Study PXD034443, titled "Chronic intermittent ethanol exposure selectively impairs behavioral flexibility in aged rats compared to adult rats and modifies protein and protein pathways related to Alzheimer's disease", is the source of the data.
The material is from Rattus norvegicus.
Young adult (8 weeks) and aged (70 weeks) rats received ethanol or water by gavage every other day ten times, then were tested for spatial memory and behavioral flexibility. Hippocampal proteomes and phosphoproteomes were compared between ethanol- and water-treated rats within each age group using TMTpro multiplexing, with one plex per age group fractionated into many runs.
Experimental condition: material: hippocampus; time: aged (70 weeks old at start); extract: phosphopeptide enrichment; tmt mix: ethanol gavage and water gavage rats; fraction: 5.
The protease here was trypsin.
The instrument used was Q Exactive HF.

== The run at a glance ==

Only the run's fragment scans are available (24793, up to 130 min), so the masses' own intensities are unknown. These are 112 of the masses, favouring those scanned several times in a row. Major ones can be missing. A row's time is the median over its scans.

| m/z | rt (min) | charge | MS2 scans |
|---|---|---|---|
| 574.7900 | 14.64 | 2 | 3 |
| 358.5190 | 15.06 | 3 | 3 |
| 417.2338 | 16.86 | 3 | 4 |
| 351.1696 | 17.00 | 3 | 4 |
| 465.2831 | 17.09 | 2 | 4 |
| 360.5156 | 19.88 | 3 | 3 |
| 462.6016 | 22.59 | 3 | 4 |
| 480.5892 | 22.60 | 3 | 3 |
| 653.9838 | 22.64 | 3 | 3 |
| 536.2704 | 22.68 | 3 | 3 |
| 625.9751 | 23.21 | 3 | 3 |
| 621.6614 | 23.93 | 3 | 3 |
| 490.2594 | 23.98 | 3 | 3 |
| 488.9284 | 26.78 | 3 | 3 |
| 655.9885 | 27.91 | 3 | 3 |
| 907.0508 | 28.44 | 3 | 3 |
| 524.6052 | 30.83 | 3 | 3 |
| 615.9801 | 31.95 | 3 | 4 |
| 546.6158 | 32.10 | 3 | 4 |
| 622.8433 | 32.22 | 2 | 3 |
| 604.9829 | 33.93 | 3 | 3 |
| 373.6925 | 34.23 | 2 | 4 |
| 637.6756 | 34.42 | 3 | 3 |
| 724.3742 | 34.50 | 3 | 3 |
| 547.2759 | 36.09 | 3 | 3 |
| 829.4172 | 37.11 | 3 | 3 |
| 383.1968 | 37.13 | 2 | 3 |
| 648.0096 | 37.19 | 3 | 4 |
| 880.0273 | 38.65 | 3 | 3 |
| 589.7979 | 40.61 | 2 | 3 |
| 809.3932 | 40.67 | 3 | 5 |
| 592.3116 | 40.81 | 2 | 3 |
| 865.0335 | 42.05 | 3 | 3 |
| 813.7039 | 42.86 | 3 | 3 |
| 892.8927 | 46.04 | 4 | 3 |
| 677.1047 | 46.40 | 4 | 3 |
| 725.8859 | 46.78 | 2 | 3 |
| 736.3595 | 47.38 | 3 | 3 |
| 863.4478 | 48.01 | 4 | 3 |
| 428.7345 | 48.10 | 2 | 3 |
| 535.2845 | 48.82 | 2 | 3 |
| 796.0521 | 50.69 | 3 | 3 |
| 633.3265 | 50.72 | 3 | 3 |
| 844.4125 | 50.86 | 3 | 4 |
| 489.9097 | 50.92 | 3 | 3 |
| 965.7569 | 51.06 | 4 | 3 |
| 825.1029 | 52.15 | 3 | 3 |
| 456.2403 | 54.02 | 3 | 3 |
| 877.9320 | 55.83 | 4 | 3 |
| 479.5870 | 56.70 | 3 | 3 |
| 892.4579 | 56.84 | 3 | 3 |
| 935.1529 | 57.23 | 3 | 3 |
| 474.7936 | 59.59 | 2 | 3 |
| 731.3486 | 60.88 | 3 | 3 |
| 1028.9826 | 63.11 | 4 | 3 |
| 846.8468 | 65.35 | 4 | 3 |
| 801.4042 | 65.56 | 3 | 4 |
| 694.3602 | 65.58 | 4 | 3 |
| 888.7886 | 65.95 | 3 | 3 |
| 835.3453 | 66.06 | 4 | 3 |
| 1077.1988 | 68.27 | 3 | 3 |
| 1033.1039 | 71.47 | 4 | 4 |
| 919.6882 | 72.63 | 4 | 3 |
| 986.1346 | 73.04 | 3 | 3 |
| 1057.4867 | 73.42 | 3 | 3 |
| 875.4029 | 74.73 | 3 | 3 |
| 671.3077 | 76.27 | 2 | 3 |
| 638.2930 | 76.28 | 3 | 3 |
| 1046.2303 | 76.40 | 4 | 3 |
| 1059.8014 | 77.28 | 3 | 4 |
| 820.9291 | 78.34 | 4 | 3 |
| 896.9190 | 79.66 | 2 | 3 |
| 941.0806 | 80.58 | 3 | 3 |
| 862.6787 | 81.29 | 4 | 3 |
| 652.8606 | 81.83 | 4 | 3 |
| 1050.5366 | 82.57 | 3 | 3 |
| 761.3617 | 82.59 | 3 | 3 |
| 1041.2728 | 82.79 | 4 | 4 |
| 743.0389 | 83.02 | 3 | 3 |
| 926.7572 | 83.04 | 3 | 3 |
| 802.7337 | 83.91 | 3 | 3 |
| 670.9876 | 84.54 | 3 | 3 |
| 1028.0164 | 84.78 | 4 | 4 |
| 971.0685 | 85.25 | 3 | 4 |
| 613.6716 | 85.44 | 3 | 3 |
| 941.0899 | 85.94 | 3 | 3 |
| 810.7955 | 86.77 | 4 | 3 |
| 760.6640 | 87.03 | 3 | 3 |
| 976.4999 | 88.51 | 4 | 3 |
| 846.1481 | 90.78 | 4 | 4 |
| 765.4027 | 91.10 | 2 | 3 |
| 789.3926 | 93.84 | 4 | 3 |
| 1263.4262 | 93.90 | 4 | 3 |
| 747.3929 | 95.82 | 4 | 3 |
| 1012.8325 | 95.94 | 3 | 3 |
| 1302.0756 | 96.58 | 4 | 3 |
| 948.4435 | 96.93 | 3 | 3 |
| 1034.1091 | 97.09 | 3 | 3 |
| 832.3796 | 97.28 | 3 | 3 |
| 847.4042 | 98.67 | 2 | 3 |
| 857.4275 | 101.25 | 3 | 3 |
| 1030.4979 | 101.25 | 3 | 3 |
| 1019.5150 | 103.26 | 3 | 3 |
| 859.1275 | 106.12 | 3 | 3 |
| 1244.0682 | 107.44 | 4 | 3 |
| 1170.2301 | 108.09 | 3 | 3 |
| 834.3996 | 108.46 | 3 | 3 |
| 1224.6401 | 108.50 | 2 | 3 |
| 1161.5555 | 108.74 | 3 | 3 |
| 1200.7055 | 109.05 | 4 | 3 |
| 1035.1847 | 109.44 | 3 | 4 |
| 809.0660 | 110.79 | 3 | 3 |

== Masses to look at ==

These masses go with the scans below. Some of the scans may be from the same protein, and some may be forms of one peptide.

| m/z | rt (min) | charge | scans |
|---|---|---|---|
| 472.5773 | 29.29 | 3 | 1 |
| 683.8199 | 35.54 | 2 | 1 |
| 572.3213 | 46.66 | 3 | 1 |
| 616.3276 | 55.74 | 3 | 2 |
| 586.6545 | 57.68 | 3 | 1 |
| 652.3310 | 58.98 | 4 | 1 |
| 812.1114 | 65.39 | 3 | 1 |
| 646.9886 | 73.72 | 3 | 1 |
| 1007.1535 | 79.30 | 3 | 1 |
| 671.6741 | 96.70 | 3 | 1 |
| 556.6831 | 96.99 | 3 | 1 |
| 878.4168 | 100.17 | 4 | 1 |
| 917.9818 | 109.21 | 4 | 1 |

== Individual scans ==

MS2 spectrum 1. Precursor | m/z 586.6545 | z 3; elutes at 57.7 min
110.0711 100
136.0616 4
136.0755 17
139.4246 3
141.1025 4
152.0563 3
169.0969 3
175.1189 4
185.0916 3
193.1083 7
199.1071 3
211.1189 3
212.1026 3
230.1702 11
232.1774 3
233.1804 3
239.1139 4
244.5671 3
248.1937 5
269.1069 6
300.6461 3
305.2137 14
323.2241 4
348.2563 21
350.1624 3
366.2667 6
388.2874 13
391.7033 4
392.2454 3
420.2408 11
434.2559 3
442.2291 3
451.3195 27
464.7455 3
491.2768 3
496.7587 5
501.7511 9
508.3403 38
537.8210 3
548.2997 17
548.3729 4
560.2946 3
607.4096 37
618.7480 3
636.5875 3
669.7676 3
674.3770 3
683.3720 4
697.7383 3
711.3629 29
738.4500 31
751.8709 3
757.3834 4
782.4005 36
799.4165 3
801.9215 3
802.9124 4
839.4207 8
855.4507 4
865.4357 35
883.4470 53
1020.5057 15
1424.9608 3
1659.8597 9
Sequences that fit:
#1 (tmtpro)-DAGYATHMVGK(tmtpro): 99%
Source protein: Arylsulfatase B (Arsb, P50430)
Assignments:
Imm-H: 110.0711
Imm-Y: 136.0755
int. TH-CO: 211.1189
int. TH: 239.1139
int. HM: 269.1069
intact tag: 305.2137
a1: 392.2454
b1: 420.2408
y1: 451.3195
b2: 491.2768
b7-H2O++: 501.7511
y2: 508.3403
b3: 548.2997
y3: 607.4096
a4: 683.3720
b4: 711.3629
y4: 738.4500
b5: 782.4005
a6: 855.4507
b6-H2O: 865.4357
b6: 883.4470
b7: 1020.5057

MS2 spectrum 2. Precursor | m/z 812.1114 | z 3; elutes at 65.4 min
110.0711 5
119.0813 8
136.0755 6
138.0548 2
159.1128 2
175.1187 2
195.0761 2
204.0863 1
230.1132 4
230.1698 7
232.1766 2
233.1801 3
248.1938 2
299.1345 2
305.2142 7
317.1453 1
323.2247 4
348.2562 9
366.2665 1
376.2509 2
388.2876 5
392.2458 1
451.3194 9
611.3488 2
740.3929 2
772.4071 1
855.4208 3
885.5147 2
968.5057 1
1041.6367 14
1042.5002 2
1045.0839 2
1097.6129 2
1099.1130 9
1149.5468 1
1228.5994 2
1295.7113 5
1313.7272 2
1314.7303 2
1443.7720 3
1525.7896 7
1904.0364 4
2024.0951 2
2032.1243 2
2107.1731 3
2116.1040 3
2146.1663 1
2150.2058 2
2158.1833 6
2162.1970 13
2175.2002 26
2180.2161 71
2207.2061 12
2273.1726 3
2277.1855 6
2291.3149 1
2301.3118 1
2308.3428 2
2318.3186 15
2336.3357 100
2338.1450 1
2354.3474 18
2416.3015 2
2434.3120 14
Sequences that fit:
#1 (tmtpro)-SK(tmtpro)S(ph)ETGDSSIFRK(tmtpro): 85%
#2 something unlisted: 15%
Source protein: Signal-induced proliferation-associated 1-like protein 1 (Sipa1l1, O35412)
Assignments:
intact tag: 305.2142
b1: 392.2458
y1: 451.3194
y6: 1041.6367
b7-H3PO4: 1295.7113
y9: 1314.7303
y10: 1443.7720
parent: 2434.3120

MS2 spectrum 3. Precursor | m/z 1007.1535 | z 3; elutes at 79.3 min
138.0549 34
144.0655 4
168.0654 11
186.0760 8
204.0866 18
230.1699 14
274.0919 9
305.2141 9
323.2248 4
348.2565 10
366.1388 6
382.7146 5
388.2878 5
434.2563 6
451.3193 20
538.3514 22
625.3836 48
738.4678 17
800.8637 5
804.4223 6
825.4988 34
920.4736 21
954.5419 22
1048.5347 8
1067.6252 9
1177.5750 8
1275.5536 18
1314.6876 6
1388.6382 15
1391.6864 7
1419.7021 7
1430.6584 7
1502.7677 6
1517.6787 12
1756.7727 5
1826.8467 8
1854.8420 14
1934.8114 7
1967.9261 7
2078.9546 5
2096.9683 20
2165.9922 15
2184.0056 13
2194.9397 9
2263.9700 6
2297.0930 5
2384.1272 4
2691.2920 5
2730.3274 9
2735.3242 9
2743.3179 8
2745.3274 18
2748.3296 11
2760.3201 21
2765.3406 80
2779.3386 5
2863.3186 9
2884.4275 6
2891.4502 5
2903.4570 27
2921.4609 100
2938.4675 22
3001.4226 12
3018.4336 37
Sequences that fit:
#1 (tmtpro)-ESSRSS(ph)QEIETSSC(cam)LESLSSK(tmtpro): 45%
#2 (tmtpro)-ESSRS(ph)SQEIETSSC(cam)LESLSSK(tmtpro): 40%
#3 (tmtpro)-ES(ph)SRSSQEIETSSC(cam)LESLSSK(tmtpro): 5%
#4 (tmtpro)-ESS(ph)RSSQEIETSSC(cam)LESLSSK(tmtpro): 5%
The peaks do not settle the modification site.
Source protein: Signal-induced proliferation-associated 1-like protein 1 (Sipa1l1, O35412)
Assignments under the best match:
intact tag: 305.2141
b4++: 382.7146
b1: 434.2563
y1: 451.3193
y2: 538.3514
y3: 625.3836
y4: 738.4678
b11-H2O++: 800.8637
y5: 825.4988
b6-H3PO4: 920.4736
y6: 954.5419
b7-H3PO4: 1048.5347
y7: 1067.6252
b8-H3PO4: 1177.5750
b8: 1275.5536
y9: 1314.6876
b9: 1388.6382
b10-H3PO4: 1419.7021
y11: 1502.7677
b10: 1517.6787
b14-H3PO4: 1854.8420
b14-H2O: 1934.8114
b15-H3PO4: 1967.9261
b16-H3PO4: 2096.9683
b17-H3PO4: 2184.0056
b16: 2194.9397
b17-H2O: 2263.9700
b18-H3PO4: 2297.0930
b19-H3PO4: 2384.1272

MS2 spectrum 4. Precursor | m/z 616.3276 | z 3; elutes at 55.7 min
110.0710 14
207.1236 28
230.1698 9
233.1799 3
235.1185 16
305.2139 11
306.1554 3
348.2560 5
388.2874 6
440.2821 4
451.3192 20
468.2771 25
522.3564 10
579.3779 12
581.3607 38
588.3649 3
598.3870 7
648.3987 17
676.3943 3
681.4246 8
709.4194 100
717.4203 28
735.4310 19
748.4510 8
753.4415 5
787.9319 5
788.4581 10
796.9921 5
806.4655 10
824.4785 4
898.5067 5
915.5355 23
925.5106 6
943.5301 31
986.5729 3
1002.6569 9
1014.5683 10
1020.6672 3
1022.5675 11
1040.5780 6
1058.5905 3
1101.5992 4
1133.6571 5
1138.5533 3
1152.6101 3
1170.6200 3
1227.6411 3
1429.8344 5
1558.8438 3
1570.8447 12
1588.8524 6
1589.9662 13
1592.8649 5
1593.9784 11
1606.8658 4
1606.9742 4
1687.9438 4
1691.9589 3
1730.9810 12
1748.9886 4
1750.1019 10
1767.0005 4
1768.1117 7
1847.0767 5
Sequences that fit:
#1 (tmtpro)-YLQPHASS(ph)GAK(tmtpro): 98%
Source protein: WD repeat-containing protein 48 (Wdr48, A6I3Y0)
Assignments:
Imm-H: 110.0710
int. PH-CO: 207.1236
int. PH: 235.1185
intact tag: 305.2139
int. PHA: 306.1554
a1: 440.2821
y1: 451.3192
b1: 468.2771
y2: 522.3564
y3: 579.3779
b2: 581.3607
y4-H3PO4: 648.3987
a3: 681.4246
b3: 709.4194
y5-H3PO4: 735.4310
b4-H2O: 788.4581
b4: 806.4655
a5: 915.5355
b5: 943.5301
a6: 986.5729
b6: 1014.5683
y8-H3PO4: 1040.5780
b7: 1101.5992
y8: 1138.5533
b8-H3PO4: 1170.6200
b9-H3PO4: 1227.6411

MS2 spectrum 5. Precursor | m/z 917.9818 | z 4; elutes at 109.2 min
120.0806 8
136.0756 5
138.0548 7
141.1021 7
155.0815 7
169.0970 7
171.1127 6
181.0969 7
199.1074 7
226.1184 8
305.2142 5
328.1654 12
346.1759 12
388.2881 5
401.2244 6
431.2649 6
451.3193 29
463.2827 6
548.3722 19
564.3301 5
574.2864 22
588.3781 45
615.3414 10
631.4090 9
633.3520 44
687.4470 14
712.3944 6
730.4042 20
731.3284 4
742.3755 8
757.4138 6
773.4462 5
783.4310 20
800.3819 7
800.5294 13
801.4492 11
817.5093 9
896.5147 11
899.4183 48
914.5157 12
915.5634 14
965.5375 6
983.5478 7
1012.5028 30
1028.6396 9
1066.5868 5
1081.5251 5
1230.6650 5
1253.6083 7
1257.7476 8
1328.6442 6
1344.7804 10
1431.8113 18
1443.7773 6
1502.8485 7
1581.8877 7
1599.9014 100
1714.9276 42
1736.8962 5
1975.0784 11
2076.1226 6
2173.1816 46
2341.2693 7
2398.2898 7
Sequences that fit:
#1 (tmtpro)-SATS(ph)PALSTAGPAPTFIDPASSTQLDLVHK(tmtpro): 98%
Source protein: Rho family-interacting cell polarization regulator 1 (Ripor1, Q4FZU8)
Assignments:
Imm-F: 120.0806
int. PA-CO: 141.1021
int. GP: 155.0815
int. PA: 169.0970
int. PT-CO: 171.1127
int. PT-H2O: 181.0969
int. PT: 199.1074
int. AGP: 226.1184
intact tag: 305.2142
int. PTF-H2O: 328.1654
int. PTF: 346.1759
y1: 451.3193
b2: 463.2827
b3: 564.3301
int. PTFID: 574.2864
y2: 588.3781
b4-H3PO4: 633.3520
y3: 687.4470
b5-H3PO4: 730.4042
b4: 731.3284
y4: 800.5294
b6-H3PO4: 801.4492
b6: 899.4183
y14++: 914.5157
y5: 915.5634
b7: 1012.5028
y6: 1028.6396
b8-H2O: 1081.5251
b11-H3PO4: 1230.6650
b10-H2O: 1253.6083
y8: 1257.7476
b11: 1328.6442
y9: 1344.7804
y10: 1431.8113
y11: 1502.8485
y12-H2O: 1581.8877
y12: 1599.9014
y13: 1714.9276
y15: 1975.0784
y16: 2076.1226
y17: 2173.1816
y19: 2341.2693
y20: 2398.2898

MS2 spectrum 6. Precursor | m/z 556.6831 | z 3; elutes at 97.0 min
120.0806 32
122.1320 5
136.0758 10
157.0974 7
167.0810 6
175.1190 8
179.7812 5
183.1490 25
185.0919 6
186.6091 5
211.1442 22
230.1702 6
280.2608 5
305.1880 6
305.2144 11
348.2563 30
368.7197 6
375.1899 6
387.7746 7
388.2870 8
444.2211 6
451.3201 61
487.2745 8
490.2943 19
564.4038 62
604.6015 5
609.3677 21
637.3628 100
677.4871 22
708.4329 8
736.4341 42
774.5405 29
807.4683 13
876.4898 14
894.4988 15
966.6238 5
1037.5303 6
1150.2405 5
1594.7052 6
Sequences that fit:
#1 (tmtpro)-GAGFVASPLLK(tmtpro): 99%
Source protein: Arylsulfatase B (Arsb, P50430)
Assignments:
Imm-F: 120.0806
int. SP-CO: 157.0974
int. SP-H2O: 167.0810
int. PL-CO: 183.1490
int. SP: 185.0919
int. PL: 211.1442
intact tag: 305.2144
y4++: 387.7746
y1: 451.3201
b3: 490.2943
y2: 564.4038
a4: 609.3677
b4: 637.3628
y3: 677.4871
a5: 708.4329
b5: 736.4341
y4: 774.5405
b6: 807.4683
b7-H2O: 876.4898
b7: 894.4988

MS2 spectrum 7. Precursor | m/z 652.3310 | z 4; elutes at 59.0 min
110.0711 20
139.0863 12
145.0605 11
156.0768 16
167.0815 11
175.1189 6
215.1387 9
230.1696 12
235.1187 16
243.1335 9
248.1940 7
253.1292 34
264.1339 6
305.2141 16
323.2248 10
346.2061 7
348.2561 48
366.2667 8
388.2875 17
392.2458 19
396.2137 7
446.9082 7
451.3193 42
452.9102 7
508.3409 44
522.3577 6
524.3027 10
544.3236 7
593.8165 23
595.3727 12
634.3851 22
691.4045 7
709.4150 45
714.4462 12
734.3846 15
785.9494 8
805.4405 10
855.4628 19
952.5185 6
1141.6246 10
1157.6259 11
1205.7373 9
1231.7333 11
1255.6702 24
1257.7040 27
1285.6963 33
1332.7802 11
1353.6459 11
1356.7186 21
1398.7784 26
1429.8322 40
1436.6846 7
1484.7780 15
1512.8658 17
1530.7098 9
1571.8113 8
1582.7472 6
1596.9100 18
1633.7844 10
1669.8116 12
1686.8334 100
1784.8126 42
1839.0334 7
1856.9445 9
Sequences that fit:
#1 (tmtpro)-SPAS(ph)IDRQNTQSDIGGSGK(tmtpro): 98%
Source protein: Signal-induced proliferation-associated 1-like protein 1 (Sipa1l1, O35412)
Assignments:
int. GS: 145.0605
intact tag: 305.2141
y5-H2O++: 346.2061
b1: 392.2458
y1: 451.3193
y2: 508.3409
y3: 595.3727
y4-H2O: 634.3851
y5-H2O: 691.4045
y5: 709.4150
b8-H3PO4: 1141.6246
b9-H3PO4: 1255.6702
b9: 1353.6459
b10-H3PO4: 1356.7186
b10-H2O: 1436.6846
b11-H3PO4: 1484.7780
b12-H3PO4: 1571.8113
b11: 1582.7472
b13-H3PO4: 1686.8334
b13: 1784.8126
b15-H3PO4: 1856.9445

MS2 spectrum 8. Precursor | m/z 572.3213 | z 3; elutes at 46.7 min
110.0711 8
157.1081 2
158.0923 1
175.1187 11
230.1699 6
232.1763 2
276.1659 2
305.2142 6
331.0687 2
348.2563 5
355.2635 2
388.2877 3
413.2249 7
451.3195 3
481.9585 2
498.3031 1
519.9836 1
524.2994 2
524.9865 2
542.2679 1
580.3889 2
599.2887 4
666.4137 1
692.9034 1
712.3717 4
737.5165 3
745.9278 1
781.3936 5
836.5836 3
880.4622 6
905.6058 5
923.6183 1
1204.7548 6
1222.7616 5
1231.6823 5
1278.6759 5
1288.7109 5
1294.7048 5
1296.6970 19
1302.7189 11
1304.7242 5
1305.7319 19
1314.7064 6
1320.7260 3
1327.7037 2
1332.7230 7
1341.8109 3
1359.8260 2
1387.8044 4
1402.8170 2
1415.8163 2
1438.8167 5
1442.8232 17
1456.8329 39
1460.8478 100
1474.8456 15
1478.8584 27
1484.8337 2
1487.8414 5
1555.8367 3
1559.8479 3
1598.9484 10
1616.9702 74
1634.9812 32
Sequences that fit:
#1 (tmtpro)-K(tmtpro)VS(ph)LGEHTR: 90%
Source protein: Rho GTPase-activating protein 20 (Arhgap20, Q6REY9)
Assignments:
Imm-H: 110.0711
y1-H2O: 157.1081
y1-NH3: 158.0923
y1: 175.1187
y2: 276.1659
intact tag: 305.2142
y3: 413.2249
y4: 542.2679
y5: 599.2887
y6: 712.3717
b1: 737.5165
y7-H3PO4: 781.3936
b2: 836.5836
y8-H3PO4: 880.4622
b3-H3PO4: 905.6058
b6-H3PO4: 1204.7548
b6: 1302.7189
b7-H3PO4: 1341.8109

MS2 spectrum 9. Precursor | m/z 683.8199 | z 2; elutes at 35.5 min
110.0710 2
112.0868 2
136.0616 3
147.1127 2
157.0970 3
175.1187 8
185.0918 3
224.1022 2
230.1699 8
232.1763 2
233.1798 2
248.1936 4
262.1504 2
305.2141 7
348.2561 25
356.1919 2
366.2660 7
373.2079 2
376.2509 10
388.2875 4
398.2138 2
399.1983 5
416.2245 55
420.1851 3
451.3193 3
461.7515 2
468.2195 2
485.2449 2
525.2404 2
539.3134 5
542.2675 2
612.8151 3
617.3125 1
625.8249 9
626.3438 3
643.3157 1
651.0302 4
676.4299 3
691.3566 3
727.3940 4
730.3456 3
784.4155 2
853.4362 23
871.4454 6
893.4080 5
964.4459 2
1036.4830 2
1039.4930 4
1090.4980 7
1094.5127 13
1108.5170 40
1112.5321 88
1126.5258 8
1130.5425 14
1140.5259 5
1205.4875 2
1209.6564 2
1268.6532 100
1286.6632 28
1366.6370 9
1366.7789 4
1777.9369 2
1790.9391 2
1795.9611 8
Sequences that fit:
#1 (tmtpro)-AYSTGS(ph)PGSR: 99%
Source protein: Rho family-interacting cell polarization regulator 1 (Ripor1, Q4FZU8)
Assignments:
Imm-R-NH3: 112.0868
y1: 175.1187
y2: 262.1504
intact tag: 305.2141
a1: 348.2561
b1: 376.2509
y4-H2O: 398.2138
y4-NH3: 399.1983
y4: 416.2245
y5-H3PO4: 485.2449
b2: 539.3134
y6-H3PO4: 542.2675
b3: 626.3438
y7-H3PO4: 643.3157
b4: 727.3940
y8-H3PO4: 730.3456
b5: 784.4155
b6-H3PO4: 853.4362
y9-H3PO4: 893.4080
parent: 1366.6370

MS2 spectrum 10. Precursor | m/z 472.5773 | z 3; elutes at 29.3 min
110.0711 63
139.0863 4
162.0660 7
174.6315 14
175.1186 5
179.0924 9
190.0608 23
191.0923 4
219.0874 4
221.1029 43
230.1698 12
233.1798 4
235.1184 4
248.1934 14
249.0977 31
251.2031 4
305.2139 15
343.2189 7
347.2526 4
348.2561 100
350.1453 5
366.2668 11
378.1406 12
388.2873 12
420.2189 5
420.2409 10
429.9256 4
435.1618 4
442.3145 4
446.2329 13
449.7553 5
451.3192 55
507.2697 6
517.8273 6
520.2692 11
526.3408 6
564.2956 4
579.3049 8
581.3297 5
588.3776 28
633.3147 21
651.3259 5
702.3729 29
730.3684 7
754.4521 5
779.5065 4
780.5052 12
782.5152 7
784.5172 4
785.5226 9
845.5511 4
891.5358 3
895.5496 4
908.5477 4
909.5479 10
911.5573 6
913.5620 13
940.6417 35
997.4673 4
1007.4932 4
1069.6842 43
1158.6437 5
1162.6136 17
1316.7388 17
Sequences that fit:
#1 (tmtpro)-DSGS(ph)PHK(tmtpro): 99%
Source protein: non-specific serine/threonine protein kinase (Wnk2, A0A0G2KAS8)
Assignments:
Imm-H: 110.0711
intact tag: 305.2139
y3++: 343.2189
b1: 420.2409
y6-H3PO4++: 449.7553
y1: 451.3192
b2: 507.2697
b3: 564.2956
y2: 588.3776
b4-H3PO4: 633.3147
b5-H3PO4: 730.3684
y4-H3PO4: 754.4521

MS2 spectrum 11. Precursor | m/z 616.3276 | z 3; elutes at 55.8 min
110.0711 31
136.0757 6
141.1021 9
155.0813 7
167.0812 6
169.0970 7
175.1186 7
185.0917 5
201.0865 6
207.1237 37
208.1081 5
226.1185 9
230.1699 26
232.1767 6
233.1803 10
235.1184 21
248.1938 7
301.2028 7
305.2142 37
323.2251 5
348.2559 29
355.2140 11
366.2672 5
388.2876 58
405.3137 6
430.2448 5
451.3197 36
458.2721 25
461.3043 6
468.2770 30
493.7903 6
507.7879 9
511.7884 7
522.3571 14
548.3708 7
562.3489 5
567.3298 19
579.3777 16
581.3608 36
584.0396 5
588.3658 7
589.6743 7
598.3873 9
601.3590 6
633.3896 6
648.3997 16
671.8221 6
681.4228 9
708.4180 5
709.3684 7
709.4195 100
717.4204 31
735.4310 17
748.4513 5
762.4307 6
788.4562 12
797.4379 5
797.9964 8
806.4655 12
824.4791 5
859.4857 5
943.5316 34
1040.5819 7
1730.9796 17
The same precursor as scan 4 and at about the same time. The peaks in common include scan 4's b1, b2, b3, b4, b5, y1, y2 and y3.
Sequences that fit:
#1 (tmtpro)-YLQPHASS(ph)GAK(tmtpro): 85%
#2 (tmtpro)-YLQPHAS(ph)SGAK(tmtpro): 10%
The peaks do not settle the modification site.
Source protein: WD repeat-containing protein 48 (Wdr48, A6I3Y0)
Assignments under the best match:
Imm-H: 110.0711
Imm-Y: 136.0757
int. PH-CO: 207.1237
int. QP: 226.1185
int. PH: 235.1184
intact tag: 305.2142
y1: 451.3197
b1: 468.2770
b6++: 507.7879
y2: 522.3571
y3-NH3: 562.3489
y3: 579.3777
b2: 581.3608
y4-H3PO4: 648.3997
a3: 681.4228
b3: 709.4195
y5-H3PO4: 735.4310
b4-H2O: 788.4562
b4: 806.4655
b5: 943.5316
y8-H3PO4: 1040.5819

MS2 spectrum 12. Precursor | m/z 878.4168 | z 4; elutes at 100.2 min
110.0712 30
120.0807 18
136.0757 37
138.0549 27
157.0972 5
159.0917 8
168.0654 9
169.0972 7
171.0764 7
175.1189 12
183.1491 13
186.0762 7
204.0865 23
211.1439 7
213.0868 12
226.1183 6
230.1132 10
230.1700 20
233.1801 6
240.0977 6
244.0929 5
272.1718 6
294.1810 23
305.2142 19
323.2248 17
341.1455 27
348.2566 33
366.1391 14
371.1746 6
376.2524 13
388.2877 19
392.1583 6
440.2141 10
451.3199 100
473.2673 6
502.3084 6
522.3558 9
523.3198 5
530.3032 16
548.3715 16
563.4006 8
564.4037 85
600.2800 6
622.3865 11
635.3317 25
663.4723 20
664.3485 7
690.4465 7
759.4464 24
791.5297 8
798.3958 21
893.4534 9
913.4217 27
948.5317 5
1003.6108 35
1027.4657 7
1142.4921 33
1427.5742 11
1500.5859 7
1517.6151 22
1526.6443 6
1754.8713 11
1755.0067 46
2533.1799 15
Sequences that fit:
#1 (tmtpro)-ASGDYDNDC(cam)TNPIT(ph)PLC(cam)TQPDQVIK(tmtpro): 85%
#2 (tmtpro)-ASGDYDNDC(cam)TNPITPLC(cam)T(ph)QPDQVIK(tmtpro): 15%
The peaks do not settle the modification site.
Source protein: WD repeat-containing protein 48 (Wdr48, A6I3Y0)
Assignments under the best match:
Imm-Y: 136.0757
int. PI-CO: 183.1491
int. PI: 211.1439
int. PD: 213.0868
int. QP: 226.1183
int. TQ: 230.1132
int. DQ: 244.0929
intact tag: 305.2142
int. QPD: 341.1455
a1: 348.2566
int. PLC(cam): 371.1746
b1: 376.2524
int. PIT(ph): 392.1583
int. PDQV: 440.2141
y1: 451.3199
y6++: 502.3084
y2: 564.4037
int. PLC(cam)TQ: 600.2800
b4: 635.3317
y3: 663.4723
y4: 791.5297
b5: 798.3958
b6: 913.4217
y14-H3PO4++: 948.5317
y6: 1003.6108
b7: 1027.4657
b8: 1142.4921
b11-NH3: 1500.5859
b11: 1517.6151

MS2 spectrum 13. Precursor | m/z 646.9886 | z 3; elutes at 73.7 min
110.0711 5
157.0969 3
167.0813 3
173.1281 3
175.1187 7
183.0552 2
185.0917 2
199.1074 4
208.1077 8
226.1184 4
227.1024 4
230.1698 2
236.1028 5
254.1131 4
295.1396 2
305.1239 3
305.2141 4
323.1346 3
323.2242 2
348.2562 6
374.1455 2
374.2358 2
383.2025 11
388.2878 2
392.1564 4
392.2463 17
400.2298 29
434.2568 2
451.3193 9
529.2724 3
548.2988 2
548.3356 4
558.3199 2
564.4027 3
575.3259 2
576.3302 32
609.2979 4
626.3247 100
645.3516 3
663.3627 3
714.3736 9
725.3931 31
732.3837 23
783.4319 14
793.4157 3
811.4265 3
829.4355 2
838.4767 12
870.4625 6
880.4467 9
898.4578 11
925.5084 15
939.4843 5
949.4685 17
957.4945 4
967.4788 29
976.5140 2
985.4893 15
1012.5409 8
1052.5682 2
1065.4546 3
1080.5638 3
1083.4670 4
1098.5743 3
Sequences that fit:
#1 (tmtpro)-SPSSS(ph)PSSIVPEPQR: 95%
Source protein: Rho family-interacting cell polarization regulator 1 (Ripor1, Q4FZU8)
Assignments:
int. PS-CO: 157.0969
int. PS-H2O: 167.0813
y1: 175.1187
int. PS: 185.0917
int. PE-CO: 199.1074
int. PQ: 226.1184
int. PE: 227.1024
intact tag: 305.2141
y3-NH3: 383.2025
b1: 392.2463
y3: 400.2298
y4: 529.2724
a3: 548.3356
b3-H2O: 558.3199
b3: 576.3302
y5-NH3: 609.2979
y5: 626.3247
b4-H2O: 645.3516
b4: 663.3627
y6: 725.3931
b5-H3PO4: 732.3837
b6-H3PO4: 829.4355
y7: 838.4767
y8: 925.5084
y9: 1012.5409
b8-H2O: 1083.4670

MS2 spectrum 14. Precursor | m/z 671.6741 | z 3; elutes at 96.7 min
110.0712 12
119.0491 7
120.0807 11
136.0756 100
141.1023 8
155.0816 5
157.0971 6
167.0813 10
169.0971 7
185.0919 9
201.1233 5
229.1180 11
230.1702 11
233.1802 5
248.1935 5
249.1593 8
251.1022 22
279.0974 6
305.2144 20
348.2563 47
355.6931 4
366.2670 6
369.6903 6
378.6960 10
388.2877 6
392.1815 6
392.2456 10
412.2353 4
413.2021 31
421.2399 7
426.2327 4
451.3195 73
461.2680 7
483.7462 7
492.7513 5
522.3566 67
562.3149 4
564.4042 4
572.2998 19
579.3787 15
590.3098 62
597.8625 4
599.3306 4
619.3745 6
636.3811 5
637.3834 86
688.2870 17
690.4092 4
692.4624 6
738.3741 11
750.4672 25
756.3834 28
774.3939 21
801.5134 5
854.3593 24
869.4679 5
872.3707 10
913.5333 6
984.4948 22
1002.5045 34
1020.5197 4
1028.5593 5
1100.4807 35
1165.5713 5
Sequences that fit:
#1 (tmtpro)-SS(ph)EPSIDYLDAK(tmtpro): 98%
Source protein: Rho GTPase-activating protein 20 (Arhgap20, Q6REY9)
Assignments:
Imm-Y: 136.0756
int. PS-CO: 157.0971
int. PS-H2O: 167.0813
int. PS: 185.0919
int. SI: 201.1233
int. ID: 229.1180
int. DY-CO: 251.1022
int. DY: 279.0974
intact tag: 305.2144
int. IDY: 392.1815
b1: 392.2456
int. PSID: 413.2021
y1: 451.3195
b2-H3PO4: 461.2680
y2: 522.3566
y7-H2O++: 562.3149
b3-H3PO4: 590.3098
y3-H2O: 619.3745
y3: 637.3834
b3: 688.2870
y4: 750.4672
b5-H3PO4: 774.3939
b5-H2O: 854.3593
b5: 872.3707
y5: 913.5333
b7-H3PO4: 1002.5045
y6: 1028.5593
b7: 1100.4807
b8-H3PO4: 1165.5713

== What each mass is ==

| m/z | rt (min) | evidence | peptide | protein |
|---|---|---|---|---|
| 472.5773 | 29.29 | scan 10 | (tmtpro)-DSGS(ph)PHK(tmtpro) | Wnk2 |
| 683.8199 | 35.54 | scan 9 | (tmtpro)-AYSTGS(ph)PGSR | Ripor1 |
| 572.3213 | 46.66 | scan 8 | (tmtpro)-K(tmtpro)VS(ph)LGEHTR | Arhgap20 |
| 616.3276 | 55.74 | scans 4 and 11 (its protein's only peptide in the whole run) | (tmtpro)-YLQPHASS(ph)GAK(tmtpro) | Wdr48 (rests on one peptide) |
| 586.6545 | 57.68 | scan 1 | (tmtpro)-DAGYATHMVGK(tmtpro) | Arsb |
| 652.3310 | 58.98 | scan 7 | (tmtpro)-SPAS(ph)IDRQNTQSDIGGSGK(tmtpro) | Sipa1l1 |
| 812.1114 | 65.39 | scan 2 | (tmtpro)-SK(tmtpro)S(ph)ETGDSSIFRK(tmtpro) | Sipa1l1 |
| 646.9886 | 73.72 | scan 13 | (tmtpro)-SPSSS(ph)PSSIVPEPQR | Ripor1 |
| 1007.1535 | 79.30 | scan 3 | (tmtpro)-ESSRSS(ph)QEIETSSC(cam)LESLSSK(tmtpro) (site uncertain) | Sipa1l1 |
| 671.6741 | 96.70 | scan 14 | (tmtpro)-SS(ph)EPSIDYLDAK(tmtpro) | Arhgap20 |
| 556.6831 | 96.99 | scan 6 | (tmtpro)-GAGFVASPLLK(tmtpro) | Arsb |
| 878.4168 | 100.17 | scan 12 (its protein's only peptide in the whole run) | (tmtpro)-ASGDYDNDC(cam)TNPIT(ph)PLC(cam)TQPDQVIK(tmtpro) (site uncertain) | Wdr48 (rests on one peptide) |
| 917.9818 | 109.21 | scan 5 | (tmtpro)-SATS(ph)PALSTAGPAPTFIDPASSTQLDLVHK(tmtpro) | Ripor1 |

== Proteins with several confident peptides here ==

- Scans 1 and 6: 2 peptides of Arylsulfatase B (Arsb, P50430). These scans cover residues 130-140 and 323-333 of its 528 residues.
- Scans 2, 3 and 7: 3 peptides of Signal-induced proliferation-associated 1-like protein 1 (Sipa1l1, O35412). These scans cover residues 92-112, 286-298 and 1220-1238 of its 1822 residues.
- Scans 4, 11 and 12: 2 peptides of WD repeat-containing protein 48 (Wdr48, A6I3Y0). These scans cover residues 334-358 and 568-578 of its 712 residues.
- Scans 5, 9 and 13: 3 peptides of Rho family-interacting cell polarization regulator 1 (Ripor1, Q4FZU8). These scans cover residues 162-171, 502-531 and 749-763 of its 1217 residues.
- Scans 8 and 14: 2 peptides of Rho GTPase-activating protein 20 (Arhgap20, Q6REY9). These scans cover residues 667-675 and 703-714 of its 1182 residues.